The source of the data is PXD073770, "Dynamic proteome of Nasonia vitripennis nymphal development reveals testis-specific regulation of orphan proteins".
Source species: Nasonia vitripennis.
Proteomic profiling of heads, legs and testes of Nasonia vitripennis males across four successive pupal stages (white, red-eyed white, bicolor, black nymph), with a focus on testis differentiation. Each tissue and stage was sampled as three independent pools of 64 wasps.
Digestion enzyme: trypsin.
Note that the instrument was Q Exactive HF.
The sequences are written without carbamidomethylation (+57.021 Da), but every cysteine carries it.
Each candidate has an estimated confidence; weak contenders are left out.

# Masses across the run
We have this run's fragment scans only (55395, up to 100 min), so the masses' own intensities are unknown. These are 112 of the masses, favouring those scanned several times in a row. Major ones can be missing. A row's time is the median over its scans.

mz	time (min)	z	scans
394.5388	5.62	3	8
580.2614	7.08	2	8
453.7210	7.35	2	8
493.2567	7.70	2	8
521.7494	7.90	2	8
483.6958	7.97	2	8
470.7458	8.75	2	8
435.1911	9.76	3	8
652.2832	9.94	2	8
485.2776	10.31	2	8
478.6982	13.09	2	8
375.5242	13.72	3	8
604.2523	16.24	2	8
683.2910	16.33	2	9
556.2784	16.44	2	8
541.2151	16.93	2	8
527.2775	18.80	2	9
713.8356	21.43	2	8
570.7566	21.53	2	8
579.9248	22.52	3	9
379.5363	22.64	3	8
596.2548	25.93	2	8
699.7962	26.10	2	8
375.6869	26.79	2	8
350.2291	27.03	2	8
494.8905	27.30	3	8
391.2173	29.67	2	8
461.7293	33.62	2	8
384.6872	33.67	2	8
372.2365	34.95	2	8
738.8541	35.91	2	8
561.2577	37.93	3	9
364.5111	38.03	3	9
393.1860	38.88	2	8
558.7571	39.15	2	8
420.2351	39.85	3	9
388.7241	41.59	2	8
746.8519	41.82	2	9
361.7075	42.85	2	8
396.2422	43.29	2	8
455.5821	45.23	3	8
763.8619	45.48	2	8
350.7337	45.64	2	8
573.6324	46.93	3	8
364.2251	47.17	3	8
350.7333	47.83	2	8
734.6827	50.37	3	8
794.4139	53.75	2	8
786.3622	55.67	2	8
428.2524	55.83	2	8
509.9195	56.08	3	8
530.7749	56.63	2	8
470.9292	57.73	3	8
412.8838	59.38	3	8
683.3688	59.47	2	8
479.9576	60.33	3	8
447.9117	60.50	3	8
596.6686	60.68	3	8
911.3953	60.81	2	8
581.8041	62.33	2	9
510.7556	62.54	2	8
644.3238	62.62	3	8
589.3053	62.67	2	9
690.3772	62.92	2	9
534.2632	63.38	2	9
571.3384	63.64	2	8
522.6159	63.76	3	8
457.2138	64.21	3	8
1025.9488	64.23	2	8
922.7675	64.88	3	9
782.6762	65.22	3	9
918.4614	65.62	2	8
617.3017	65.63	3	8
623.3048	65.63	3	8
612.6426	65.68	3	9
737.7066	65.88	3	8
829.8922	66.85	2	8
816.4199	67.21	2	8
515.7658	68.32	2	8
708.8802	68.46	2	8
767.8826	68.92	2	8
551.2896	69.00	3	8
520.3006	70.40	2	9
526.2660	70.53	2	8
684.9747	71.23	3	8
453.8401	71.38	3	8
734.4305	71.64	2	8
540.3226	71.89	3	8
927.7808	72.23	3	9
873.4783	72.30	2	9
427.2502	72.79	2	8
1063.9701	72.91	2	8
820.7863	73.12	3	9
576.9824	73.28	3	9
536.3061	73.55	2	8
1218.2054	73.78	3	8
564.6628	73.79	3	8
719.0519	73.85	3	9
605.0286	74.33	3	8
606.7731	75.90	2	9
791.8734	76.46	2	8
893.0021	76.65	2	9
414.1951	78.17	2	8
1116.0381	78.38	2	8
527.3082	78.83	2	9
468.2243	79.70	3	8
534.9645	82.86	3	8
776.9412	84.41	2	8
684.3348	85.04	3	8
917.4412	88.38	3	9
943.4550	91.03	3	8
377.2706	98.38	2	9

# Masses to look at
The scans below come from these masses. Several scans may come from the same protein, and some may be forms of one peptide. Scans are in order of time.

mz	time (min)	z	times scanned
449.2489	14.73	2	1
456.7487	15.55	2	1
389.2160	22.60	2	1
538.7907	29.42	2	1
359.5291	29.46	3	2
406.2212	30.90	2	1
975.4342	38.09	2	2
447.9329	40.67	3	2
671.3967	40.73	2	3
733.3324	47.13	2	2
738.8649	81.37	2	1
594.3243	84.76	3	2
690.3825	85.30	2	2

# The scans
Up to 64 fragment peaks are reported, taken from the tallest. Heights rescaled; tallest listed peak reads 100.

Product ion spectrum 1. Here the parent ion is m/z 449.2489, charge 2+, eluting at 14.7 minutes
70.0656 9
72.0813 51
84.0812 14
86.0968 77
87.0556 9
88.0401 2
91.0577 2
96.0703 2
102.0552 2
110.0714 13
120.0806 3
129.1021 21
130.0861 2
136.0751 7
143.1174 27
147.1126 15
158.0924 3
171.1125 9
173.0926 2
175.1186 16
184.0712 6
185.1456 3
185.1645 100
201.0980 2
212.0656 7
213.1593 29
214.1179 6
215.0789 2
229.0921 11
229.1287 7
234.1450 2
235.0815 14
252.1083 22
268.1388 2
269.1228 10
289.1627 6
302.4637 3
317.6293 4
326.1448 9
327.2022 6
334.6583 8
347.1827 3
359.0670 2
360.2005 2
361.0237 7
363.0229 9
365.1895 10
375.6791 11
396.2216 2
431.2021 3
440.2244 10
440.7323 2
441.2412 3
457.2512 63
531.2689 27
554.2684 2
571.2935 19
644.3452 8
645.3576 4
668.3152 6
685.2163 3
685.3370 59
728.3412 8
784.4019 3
Ions assigned:
Imm-P: 70.07
Imm-V: 72.08
Imm-L/I: 86.10
Imm-N: 87.06
y1-NH3: 158.09
y1: 175.12
a2: 185.16
NN-CO internal: 201.10
b2: 213.16
VN internal: 214.12
NN internal: 229.09
y4++: 229.13
y2: 289.16
NNP internal: 326.14
b3: 327.20
y6-NH3++: 334.66
y3: 360.20
y4-NH3: 440.22
precursor-NH3++: 440.73
b4: 441.24
y4: 457.25
y5-NH3: 554.27
y5: 571.29
y6-NH3: 668.32
y6: 685.34
y7: 784.40
Sequence: LVNNPANR (confidence 0.95)

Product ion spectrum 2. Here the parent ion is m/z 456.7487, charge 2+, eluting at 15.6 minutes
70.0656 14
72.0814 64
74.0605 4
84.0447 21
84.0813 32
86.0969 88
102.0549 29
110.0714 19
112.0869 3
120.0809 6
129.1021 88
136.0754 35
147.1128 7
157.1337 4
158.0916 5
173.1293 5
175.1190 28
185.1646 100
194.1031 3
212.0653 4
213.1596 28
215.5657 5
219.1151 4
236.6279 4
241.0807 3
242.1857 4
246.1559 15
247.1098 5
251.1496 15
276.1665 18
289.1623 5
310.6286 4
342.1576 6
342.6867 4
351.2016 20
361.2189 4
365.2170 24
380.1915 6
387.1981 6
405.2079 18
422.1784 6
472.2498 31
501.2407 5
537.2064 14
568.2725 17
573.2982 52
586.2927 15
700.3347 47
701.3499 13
Ions assigned:
Imm-P: 70.07
Imm-V: 72.08
Imm-E-H2O: 84.04
Imm-L/I: 86.10
Imm-E: 102.05
Imm-R-NH3: 112.09
y1-NH3: 158.09
y1: 175.12
a2: 185.16
b2: 213.16
y4++: 236.63
y2: 246.16
y6-NH3++: 342.16
y4: 472.25
y5: 586.29
y6: 700.33
Sequence: LVNNPEAR (confidence 0.98)

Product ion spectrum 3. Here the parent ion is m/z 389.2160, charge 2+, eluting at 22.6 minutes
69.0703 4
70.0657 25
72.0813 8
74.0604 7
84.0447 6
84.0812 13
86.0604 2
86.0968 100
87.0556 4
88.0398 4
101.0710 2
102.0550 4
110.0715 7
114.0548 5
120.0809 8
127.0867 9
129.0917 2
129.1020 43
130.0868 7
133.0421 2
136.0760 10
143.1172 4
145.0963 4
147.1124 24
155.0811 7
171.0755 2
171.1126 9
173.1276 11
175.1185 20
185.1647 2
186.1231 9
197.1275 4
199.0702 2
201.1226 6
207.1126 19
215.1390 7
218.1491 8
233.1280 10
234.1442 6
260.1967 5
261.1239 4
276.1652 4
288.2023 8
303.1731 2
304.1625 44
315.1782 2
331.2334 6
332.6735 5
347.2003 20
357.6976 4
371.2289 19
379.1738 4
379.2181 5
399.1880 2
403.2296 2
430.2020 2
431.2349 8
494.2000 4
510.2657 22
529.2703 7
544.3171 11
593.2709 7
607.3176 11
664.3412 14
Ions assigned:
Imm-P: 70.07
Imm-T: 74.06
Imm-L/I: 86.10
GP-CO internal: 127.09
Imm-Y: 136.08
a2: 143.12
GP internal: 155.08
b2: 171.11
y1: 175.12
PY-CO internal: 233.13
PY internal: 261.12
y2: 276.17
y5++: 304.16
y6++: 332.67
y3: 347.20
y4: 510.27
y5: 607.32
y6: 664.34
Sequence: IGPYATR (confidence 0.99)

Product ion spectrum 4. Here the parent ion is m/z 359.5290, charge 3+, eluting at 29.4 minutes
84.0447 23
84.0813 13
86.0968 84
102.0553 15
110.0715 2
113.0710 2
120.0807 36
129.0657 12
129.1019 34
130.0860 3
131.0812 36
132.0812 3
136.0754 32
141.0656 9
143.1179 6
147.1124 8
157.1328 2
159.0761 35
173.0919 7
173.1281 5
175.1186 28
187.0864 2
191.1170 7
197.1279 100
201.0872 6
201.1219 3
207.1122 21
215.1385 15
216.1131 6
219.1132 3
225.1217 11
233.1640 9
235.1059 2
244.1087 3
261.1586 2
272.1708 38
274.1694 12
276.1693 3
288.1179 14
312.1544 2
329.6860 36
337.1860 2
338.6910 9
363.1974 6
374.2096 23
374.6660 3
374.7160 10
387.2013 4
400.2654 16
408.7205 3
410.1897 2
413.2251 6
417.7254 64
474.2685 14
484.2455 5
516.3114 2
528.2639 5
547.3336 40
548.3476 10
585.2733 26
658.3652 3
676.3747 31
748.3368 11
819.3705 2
Ions assigned:
Imm-E-H2O: 84.04
Imm-K-NH3: 84.08
Imm-L/I: 86.10
a1: 102.06
Imm-F: 120.08
SA-CO internal: 131.08
SA-H2O internal: 141.07
SA internal: 159.08
AE-CO internal: 173.09
LS-CO internal: 173.13
y1: 175.12
AE internal: 201.09
LS internal: 201.12
a2: 215.14
b2-H2O: 225.12
y2: 272.17
y4++: 274.17
FK internal: 276.17
SAE internal: 288.12
b3-H2O: 312.15
y5-H2O++: 329.69
y5++: 338.69
y6++: 374.21
y3: 400.27
y7-H2O++: 408.72
y7++: 417.73
y8++: 474.27
y4: 547.33
y5-H2O: 658.37
y5: 676.37
Sequence: ELSAEFKPR (confidence 0.99)
Probably co-isolated: LFAYGDTHR (3+), giving b2 261.16, y3 413.23, y5 585.27, y6 748.34, y7 819.37

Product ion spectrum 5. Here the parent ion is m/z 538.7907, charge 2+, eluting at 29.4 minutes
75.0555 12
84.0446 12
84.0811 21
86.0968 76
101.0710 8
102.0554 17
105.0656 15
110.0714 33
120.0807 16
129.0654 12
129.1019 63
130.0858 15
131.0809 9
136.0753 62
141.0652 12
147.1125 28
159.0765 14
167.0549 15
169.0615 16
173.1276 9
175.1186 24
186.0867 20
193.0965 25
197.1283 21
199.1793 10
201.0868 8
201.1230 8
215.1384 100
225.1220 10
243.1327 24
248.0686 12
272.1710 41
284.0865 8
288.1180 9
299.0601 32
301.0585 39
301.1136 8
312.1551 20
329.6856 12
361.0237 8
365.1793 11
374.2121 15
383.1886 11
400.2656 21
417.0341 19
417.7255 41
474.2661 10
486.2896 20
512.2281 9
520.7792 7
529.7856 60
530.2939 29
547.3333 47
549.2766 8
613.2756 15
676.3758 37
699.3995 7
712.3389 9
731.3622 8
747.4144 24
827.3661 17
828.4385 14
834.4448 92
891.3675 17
Same neutral mass as scan 4, at another charge and at about the same time. The peaks in common include scan 4's y1, y2, y3, y4, y5, y6++, y7++ and y8++.
Ions assigned:
Imm-E-H2O: 84.04
Imm-K-NH3: 84.08
Imm-L/I: 86.10
a1: 102.06
Imm-F: 120.08
SA-CO internal: 131.08
SA-H2O internal: 141.07
SA internal: 159.08
LS-CO internal: 173.13
y1: 175.12
AE internal: 201.09
LS internal: 201.12
a2: 215.14
b2-H2O: 225.12
b2: 243.13
y2: 272.17
SAE internal: 288.12
b3-H2O: 312.16
y5-H2O++: 329.69
y6++: 374.21
b4-H2O: 383.19
y3: 400.27
y7++: 417.73
y8++: 474.27
b5-H2O: 512.23
precursor-H2O++: 529.79
y4: 547.33
y5: 676.38
y6: 747.41
y7: 834.44
Sequence: ELSAEFKPR (confidence 0.99)

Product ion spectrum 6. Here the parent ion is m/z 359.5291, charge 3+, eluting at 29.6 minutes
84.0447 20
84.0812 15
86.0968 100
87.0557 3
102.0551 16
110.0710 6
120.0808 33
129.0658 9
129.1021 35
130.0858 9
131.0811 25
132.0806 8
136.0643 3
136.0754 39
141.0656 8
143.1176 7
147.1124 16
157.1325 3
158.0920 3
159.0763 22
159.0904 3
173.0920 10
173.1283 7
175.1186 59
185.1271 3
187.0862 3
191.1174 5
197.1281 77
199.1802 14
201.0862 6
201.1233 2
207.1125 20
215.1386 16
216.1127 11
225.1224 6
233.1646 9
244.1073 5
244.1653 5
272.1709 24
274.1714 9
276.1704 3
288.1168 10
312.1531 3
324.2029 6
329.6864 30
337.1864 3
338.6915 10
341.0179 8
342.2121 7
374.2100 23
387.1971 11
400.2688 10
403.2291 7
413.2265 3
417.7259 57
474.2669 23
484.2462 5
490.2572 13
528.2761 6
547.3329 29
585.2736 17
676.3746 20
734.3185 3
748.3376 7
The same precursor as scan 4 and at about the same time. The peaks in common include that scan's y3, y4, y4++, y5, y5++, y6++, y7++ and y8++.
Ions assigned:
Imm-E-H2O: 84.04
Imm-K-NH3: 84.08
Imm-L/I: 86.10
a1: 102.06
Imm-F: 120.08
SA-CO internal: 131.08
SA-H2O internal: 141.07
y1-NH3: 158.09
SA internal: 159.08
AE-CO internal: 173.09
LS-CO internal: 173.13
y1: 175.12
AE internal: 201.09
LS internal: 201.12
a2: 215.14
b2-H2O: 225.12
y2: 272.17
y4++: 274.17
FK internal: 276.17
SAE internal: 288.12
b3-H2O: 312.15
y5-H2O++: 329.69
y5++: 338.69
y6++: 374.21
y3: 400.27
y7++: 417.73
y8++: 474.27
y4: 547.33
y5: 676.37
Sequence: ELSAEFKPR (confidence 0.99)

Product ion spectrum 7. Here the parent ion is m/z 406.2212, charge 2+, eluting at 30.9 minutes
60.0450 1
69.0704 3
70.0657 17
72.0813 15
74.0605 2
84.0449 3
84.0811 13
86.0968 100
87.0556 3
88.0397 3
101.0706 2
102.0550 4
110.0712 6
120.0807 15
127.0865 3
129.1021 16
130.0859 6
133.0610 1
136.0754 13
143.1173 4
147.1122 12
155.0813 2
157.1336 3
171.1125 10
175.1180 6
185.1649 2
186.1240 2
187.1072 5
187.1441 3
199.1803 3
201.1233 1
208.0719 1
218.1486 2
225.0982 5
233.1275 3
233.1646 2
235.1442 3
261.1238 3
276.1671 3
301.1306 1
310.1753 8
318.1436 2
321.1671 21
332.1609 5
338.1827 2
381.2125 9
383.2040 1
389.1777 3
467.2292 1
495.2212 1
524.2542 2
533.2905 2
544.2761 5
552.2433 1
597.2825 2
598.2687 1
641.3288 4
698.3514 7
Ions assigned:
Imm-P: 70.07
Imm-K-NH3: 84.08
Imm-L/I: 86.10
GP-CO internal: 127.09
y1-H2O: 129.10
y1-NH3: 130.09
Imm-Y: 136.08
a2: 143.12
y1: 147.11
GP internal: 155.08
b2: 171.11
PY-CO internal: 233.13
PY internal: 261.12
y2: 310.18
GPY internal: 318.14
y5++: 321.17
PYA internal: 332.16
y3: 381.21
PYAY internal: 495.22
y4: 544.28
y5: 641.33
y6: 698.35
Sequence: IGPYAYK (confidence 0.99)

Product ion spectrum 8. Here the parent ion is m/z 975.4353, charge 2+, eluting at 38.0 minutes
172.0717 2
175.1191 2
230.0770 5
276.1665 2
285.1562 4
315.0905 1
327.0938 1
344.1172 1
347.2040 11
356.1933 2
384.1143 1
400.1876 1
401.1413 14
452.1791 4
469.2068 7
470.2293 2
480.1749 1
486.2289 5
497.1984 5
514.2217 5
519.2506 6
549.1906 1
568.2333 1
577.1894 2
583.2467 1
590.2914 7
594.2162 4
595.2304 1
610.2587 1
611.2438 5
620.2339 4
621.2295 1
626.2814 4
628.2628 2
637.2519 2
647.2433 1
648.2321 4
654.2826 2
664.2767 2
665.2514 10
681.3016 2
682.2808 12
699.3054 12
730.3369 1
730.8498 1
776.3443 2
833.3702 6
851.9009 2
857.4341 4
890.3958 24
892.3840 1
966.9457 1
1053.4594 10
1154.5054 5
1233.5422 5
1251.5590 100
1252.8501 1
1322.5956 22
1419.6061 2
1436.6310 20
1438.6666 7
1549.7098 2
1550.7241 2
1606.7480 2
Ions assigned:
NG internal: 172.07
y1: 175.12
b2: 230.08
y2: 276.17
NGL internal: 285.16
b3-NH3: 327.09
b3: 344.12
y3: 347.20
GLNA internal: 356.19
b4-NH3: 384.11
b4: 401.14
a5: 486.23
b5-NH3: 497.20
b5: 514.22
y5: 519.25
y6: 590.29
b6-H2O: 610.26
b6-NH3: 611.24
y13++: 626.28
b6: 628.26
b7-H2O: 681.30
b7-NH3: 682.28
b7: 699.31
y8: 776.34
y9: 833.37
y18-H2O++: 851.90
y10: 890.40
y11: 1053.46
y12: 1154.51
y13-H2O: 1233.54
y13: 1251.56
y14: 1322.60
y15-NH3: 1419.61
y15: 1436.63
y16: 1549.71
y16 isotope: 1550.72
y17: 1606.75
Sequence: NDNGLNAPTYGGGEAGDATR (confidence 0.99)

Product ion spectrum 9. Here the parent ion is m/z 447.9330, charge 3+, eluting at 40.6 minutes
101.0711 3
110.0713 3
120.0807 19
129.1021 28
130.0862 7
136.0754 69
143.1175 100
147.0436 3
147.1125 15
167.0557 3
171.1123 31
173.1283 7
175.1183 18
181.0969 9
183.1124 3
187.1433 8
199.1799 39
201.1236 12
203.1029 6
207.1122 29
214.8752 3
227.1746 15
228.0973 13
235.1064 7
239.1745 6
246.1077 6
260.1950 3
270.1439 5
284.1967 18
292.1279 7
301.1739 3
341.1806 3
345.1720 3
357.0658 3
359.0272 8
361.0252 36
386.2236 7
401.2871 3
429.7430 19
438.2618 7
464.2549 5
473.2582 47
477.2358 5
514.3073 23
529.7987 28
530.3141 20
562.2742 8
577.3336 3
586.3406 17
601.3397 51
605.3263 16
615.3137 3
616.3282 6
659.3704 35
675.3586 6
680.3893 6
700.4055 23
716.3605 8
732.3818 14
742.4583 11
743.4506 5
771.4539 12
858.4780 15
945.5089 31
Ions assigned:
a2: 143.12
b2: 171.11
LS-CO internal: 173.13
y1: 175.12
LS-H2O internal: 183.11
LL-CO internal: 199.18
LS internal: 201.12
LL internal: 227.17
SSA-H2O internal: 228.10
SSA internal: 246.11
b3: 284.20
y5++: 301.17
y7++: 386.22
y8++: 429.74
y9-H2O++: 464.25
y9++: 473.26
y4: 514.31
y10++: 529.80
y11-H2O++: 577.33
y11++: 586.34
y5: 601.34
y6: 700.41
y8: 858.48
y9: 945.51
Sequence: GLLLSSAVSPNKR (confidence 0.99)

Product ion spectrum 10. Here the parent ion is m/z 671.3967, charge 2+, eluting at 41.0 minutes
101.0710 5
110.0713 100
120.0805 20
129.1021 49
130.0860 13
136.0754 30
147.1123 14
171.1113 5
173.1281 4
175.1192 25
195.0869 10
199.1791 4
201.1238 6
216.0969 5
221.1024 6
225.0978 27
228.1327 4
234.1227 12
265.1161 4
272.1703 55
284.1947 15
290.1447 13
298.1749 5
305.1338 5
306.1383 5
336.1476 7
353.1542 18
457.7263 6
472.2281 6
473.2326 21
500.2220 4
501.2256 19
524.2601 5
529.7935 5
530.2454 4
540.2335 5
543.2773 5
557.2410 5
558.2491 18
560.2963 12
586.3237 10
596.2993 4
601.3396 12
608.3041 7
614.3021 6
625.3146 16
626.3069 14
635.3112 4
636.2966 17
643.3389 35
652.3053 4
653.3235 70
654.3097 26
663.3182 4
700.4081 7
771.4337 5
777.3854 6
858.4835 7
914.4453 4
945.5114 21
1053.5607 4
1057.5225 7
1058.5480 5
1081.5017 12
The same neutral mass as scan 9, in a different charge state and at about the same time. Shared peaks include that scan's b2, b3, y1, y5, y6, y8, y9 and y10++.
Ions assigned:
b2: 171.11
y1: 175.12
b3: 284.19
y10++: 529.79
y5: 601.34
y6: 700.41
y7: 771.43
y8: 858.48
y9: 945.51
Sequence: GLLLSSAVSPNKR (confidence 0.90)

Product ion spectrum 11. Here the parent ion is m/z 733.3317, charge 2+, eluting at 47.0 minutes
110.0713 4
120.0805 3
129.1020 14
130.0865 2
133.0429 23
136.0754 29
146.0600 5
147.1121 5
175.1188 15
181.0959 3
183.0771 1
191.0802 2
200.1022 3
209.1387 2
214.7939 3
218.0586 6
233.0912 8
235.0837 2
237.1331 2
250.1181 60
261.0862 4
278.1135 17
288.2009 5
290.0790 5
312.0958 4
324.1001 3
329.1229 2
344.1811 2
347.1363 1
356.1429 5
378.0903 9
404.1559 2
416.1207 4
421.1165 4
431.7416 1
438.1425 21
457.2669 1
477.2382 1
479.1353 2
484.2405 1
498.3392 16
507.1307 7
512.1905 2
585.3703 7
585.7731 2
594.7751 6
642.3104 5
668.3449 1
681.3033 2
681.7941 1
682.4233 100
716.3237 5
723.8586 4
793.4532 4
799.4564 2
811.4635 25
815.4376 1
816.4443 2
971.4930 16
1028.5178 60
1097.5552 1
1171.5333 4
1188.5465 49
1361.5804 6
Ions assigned:
Imm-C(cam): 133.04
Imm-Y: 136.08
y1: 175.12
CG internal: 218.06
a2: 250.12
b2-NH3: 261.09
b2: 278.11
y2: 288.20
CE internal: 290.08
YC internal: 324.10
CGC internal: 378.09
b3-NH3: 421.12
b3: 438.14
y4: 498.34
CGCE internal: 507.13
y5: 585.37
y10-H2O++: 585.77
y10++: 594.78
y6: 682.42
y7-H2O: 793.45
y7: 811.46
y8: 971.49
y9: 1028.52
y10: 1188.55
Sequence: NYCGCEPSPLLR (confidence 0.99)

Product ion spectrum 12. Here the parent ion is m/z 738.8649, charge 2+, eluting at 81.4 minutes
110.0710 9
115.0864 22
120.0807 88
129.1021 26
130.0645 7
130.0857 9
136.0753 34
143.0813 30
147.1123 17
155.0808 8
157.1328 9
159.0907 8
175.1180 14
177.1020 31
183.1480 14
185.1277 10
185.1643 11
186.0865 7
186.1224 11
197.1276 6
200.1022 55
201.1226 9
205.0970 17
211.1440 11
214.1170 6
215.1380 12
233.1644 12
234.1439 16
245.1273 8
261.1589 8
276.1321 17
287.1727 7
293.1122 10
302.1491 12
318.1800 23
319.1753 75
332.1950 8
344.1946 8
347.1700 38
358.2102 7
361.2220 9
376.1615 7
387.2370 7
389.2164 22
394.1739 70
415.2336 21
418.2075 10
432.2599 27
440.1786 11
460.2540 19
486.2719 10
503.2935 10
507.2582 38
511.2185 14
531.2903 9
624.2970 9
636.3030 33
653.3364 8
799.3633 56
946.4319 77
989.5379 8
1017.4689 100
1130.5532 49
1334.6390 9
Ions assigned:
a2: 115.09
Imm-F: 120.08
y1-H2O: 129.10
y1-NH3: 130.09
Imm-Y: 136.08
b2: 143.08
y1: 147.11
LA-CO internal: 157.13
GF-CO internal: 177.10
LA internal: 185.13
b3: 200.10
GF internal: 205.10
FL-CO internal: 233.16
y2: 234.14
FL internal: 261.16
AGF internal: 276.13
YE internal: 293.11
GFL internal: 318.18
a4: 319.18
FLA internal: 332.20
b4: 347.17
y3-H2O: 376.16
AGFL internal: 389.22
y3: 394.17
a5: 432.26
FYE internal: 440.18
b5: 460.25
a6: 503.29
y4: 507.26
AFYE internal: 511.22
b6: 531.29
y5: 636.30
y6: 799.36
y7: 946.43
y8: 1017.47
y9: 1130.55
y11: 1334.64
Sequence: AAGFLAFYEICSK (confidence 0.99)

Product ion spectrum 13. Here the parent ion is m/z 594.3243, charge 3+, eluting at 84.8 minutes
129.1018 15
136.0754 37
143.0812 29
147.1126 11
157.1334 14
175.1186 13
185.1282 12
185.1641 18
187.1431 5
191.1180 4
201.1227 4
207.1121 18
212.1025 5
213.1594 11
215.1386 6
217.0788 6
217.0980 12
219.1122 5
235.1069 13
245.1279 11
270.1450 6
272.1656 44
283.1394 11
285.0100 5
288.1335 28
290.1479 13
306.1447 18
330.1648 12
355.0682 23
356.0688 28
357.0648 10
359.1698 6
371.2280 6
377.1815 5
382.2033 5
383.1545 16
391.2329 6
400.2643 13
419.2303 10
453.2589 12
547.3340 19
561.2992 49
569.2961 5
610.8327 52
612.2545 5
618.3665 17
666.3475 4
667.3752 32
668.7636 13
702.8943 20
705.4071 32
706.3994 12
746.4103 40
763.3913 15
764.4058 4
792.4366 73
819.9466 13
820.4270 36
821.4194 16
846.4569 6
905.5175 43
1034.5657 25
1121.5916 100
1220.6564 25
Ions assigned:
b2: 143.08
AL-CO internal: 157.13
y1: 175.12
AL internal: 185.13
LV-CO internal: 185.16
AF-CO internal: 191.12
LS internal: 201.12
FS-CO internal: 207.11
LV internal: 213.16
FS-H2O internal: 217.10
AF internal: 219.11
FS internal: 235.11
AFS-H2O internal: 288.13
b3: 290.15
AFS internal: 306.14
SEL internal: 330.16
b4-H2O: 359.17
SALV internal: 371.23
b4: 377.18
y3: 400.26
FSAL internal: 419.23
y8++: 453.26
y4: 547.33
b6: 561.30
y11++: 610.83
y5: 618.37
y12++: 667.38
y13++: 702.89
y6: 705.41
y14++: 746.41
y7: 792.44
y15++: 819.95
y16-H2O++: 846.46
y8: 905.52
y9: 1034.57
y10: 1121.59
y11: 1220.66
Sequence: AAFSALVSELSSAFKPR (confidence 0.99)

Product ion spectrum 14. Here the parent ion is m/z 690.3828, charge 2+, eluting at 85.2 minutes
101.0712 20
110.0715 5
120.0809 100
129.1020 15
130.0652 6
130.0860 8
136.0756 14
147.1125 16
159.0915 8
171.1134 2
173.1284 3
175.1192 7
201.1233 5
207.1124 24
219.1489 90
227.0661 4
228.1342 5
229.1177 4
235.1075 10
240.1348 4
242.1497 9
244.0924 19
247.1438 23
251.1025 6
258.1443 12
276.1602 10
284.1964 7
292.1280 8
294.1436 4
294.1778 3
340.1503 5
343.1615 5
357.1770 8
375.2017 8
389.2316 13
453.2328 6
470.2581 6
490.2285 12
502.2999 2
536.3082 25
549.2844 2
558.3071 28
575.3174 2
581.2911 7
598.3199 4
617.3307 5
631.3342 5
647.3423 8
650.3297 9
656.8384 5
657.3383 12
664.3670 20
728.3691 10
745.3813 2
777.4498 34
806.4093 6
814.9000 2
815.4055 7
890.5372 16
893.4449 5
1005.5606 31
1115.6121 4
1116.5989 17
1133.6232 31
Ions assigned:
Imm-Q: 101.07
Imm-F: 120.08
y1-H2O: 129.10
y1-NH3: 130.09
y1: 147.11
DI-CO internal: 201.12
a2: 219.15
VQ internal: 228.13
DI internal: 229.12
LQ internal: 242.15
QD internal: 244.09
b2: 247.14
y2-H2O: 258.14
y2: 276.16
VQD internal: 343.16
QDI internal: 357.18
b3: 375.20
y6++: 389.23
QDIL internal: 470.26
b4: 490.23
ILQF internal: 502.30
y4: 536.31
y9-H2O++: 558.31
y5-NH3: 647.34
y5: 664.37
y6: 777.45
y7: 890.54
y8: 1005.56
y9-H2O: 1115.61
y9-NH3: 1116.60
y9: 1133.62
Sequence: FVQDILQFIEK (confidence 0.99)

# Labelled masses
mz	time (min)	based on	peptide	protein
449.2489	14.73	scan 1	LVNNPANR	Chitinase (A0A7M7QHC3)
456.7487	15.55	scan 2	LVNNPEAR	Chitinase (A0A7M7QHC3)
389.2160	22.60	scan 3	IGPYATR	Chitinase (A0A7M7QHC3)
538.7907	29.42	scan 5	ELSAEFKPR	Chitinase (A0A7M7QHC3)
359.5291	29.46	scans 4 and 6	ELSAEFKPR	Chitinase (A0A7M7QHC3)
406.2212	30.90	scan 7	IGPYAYK	Chitinase (A0A7M7QHC3)
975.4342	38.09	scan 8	NDNGLNAPTYGGGEAGDATR	Chitinase (A0A7M7QHC3)
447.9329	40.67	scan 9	GLLLSSAVSPNKR	Chitinase (A0A7M7QHC3)
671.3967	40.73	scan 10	GLLLSSAVSPNKR	Chitinase (A0A7M7QHC3)
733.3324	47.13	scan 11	NYCGCEPSPLLR	Chitinase (A0A7M7QHC3)
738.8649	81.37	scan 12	AAGFLAFYEICSK	Chitinase (A0A7M7QHC3)
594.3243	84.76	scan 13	AAFSALVSELSSAFKPR	Chitinase (A0A7M7QHC3)
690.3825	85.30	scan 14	FVQDILQFIEK	Chitinase (A0A7M7QHC3)

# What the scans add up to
- Scans 1, 2, 3, 4, 5, 6, 7, 8, 9, 10, 11, 12, 13 and 14: 11 peptides of Chitinase (A0A7M7QHC3). These scans cover residues 1484-1491, 1541-1562, 1648-1667, 1696-1702, 1742-1753, 2035-2042, 2045-2055, 2084-2100, 2219-2231 and 2247-2253 of its 2321 residues.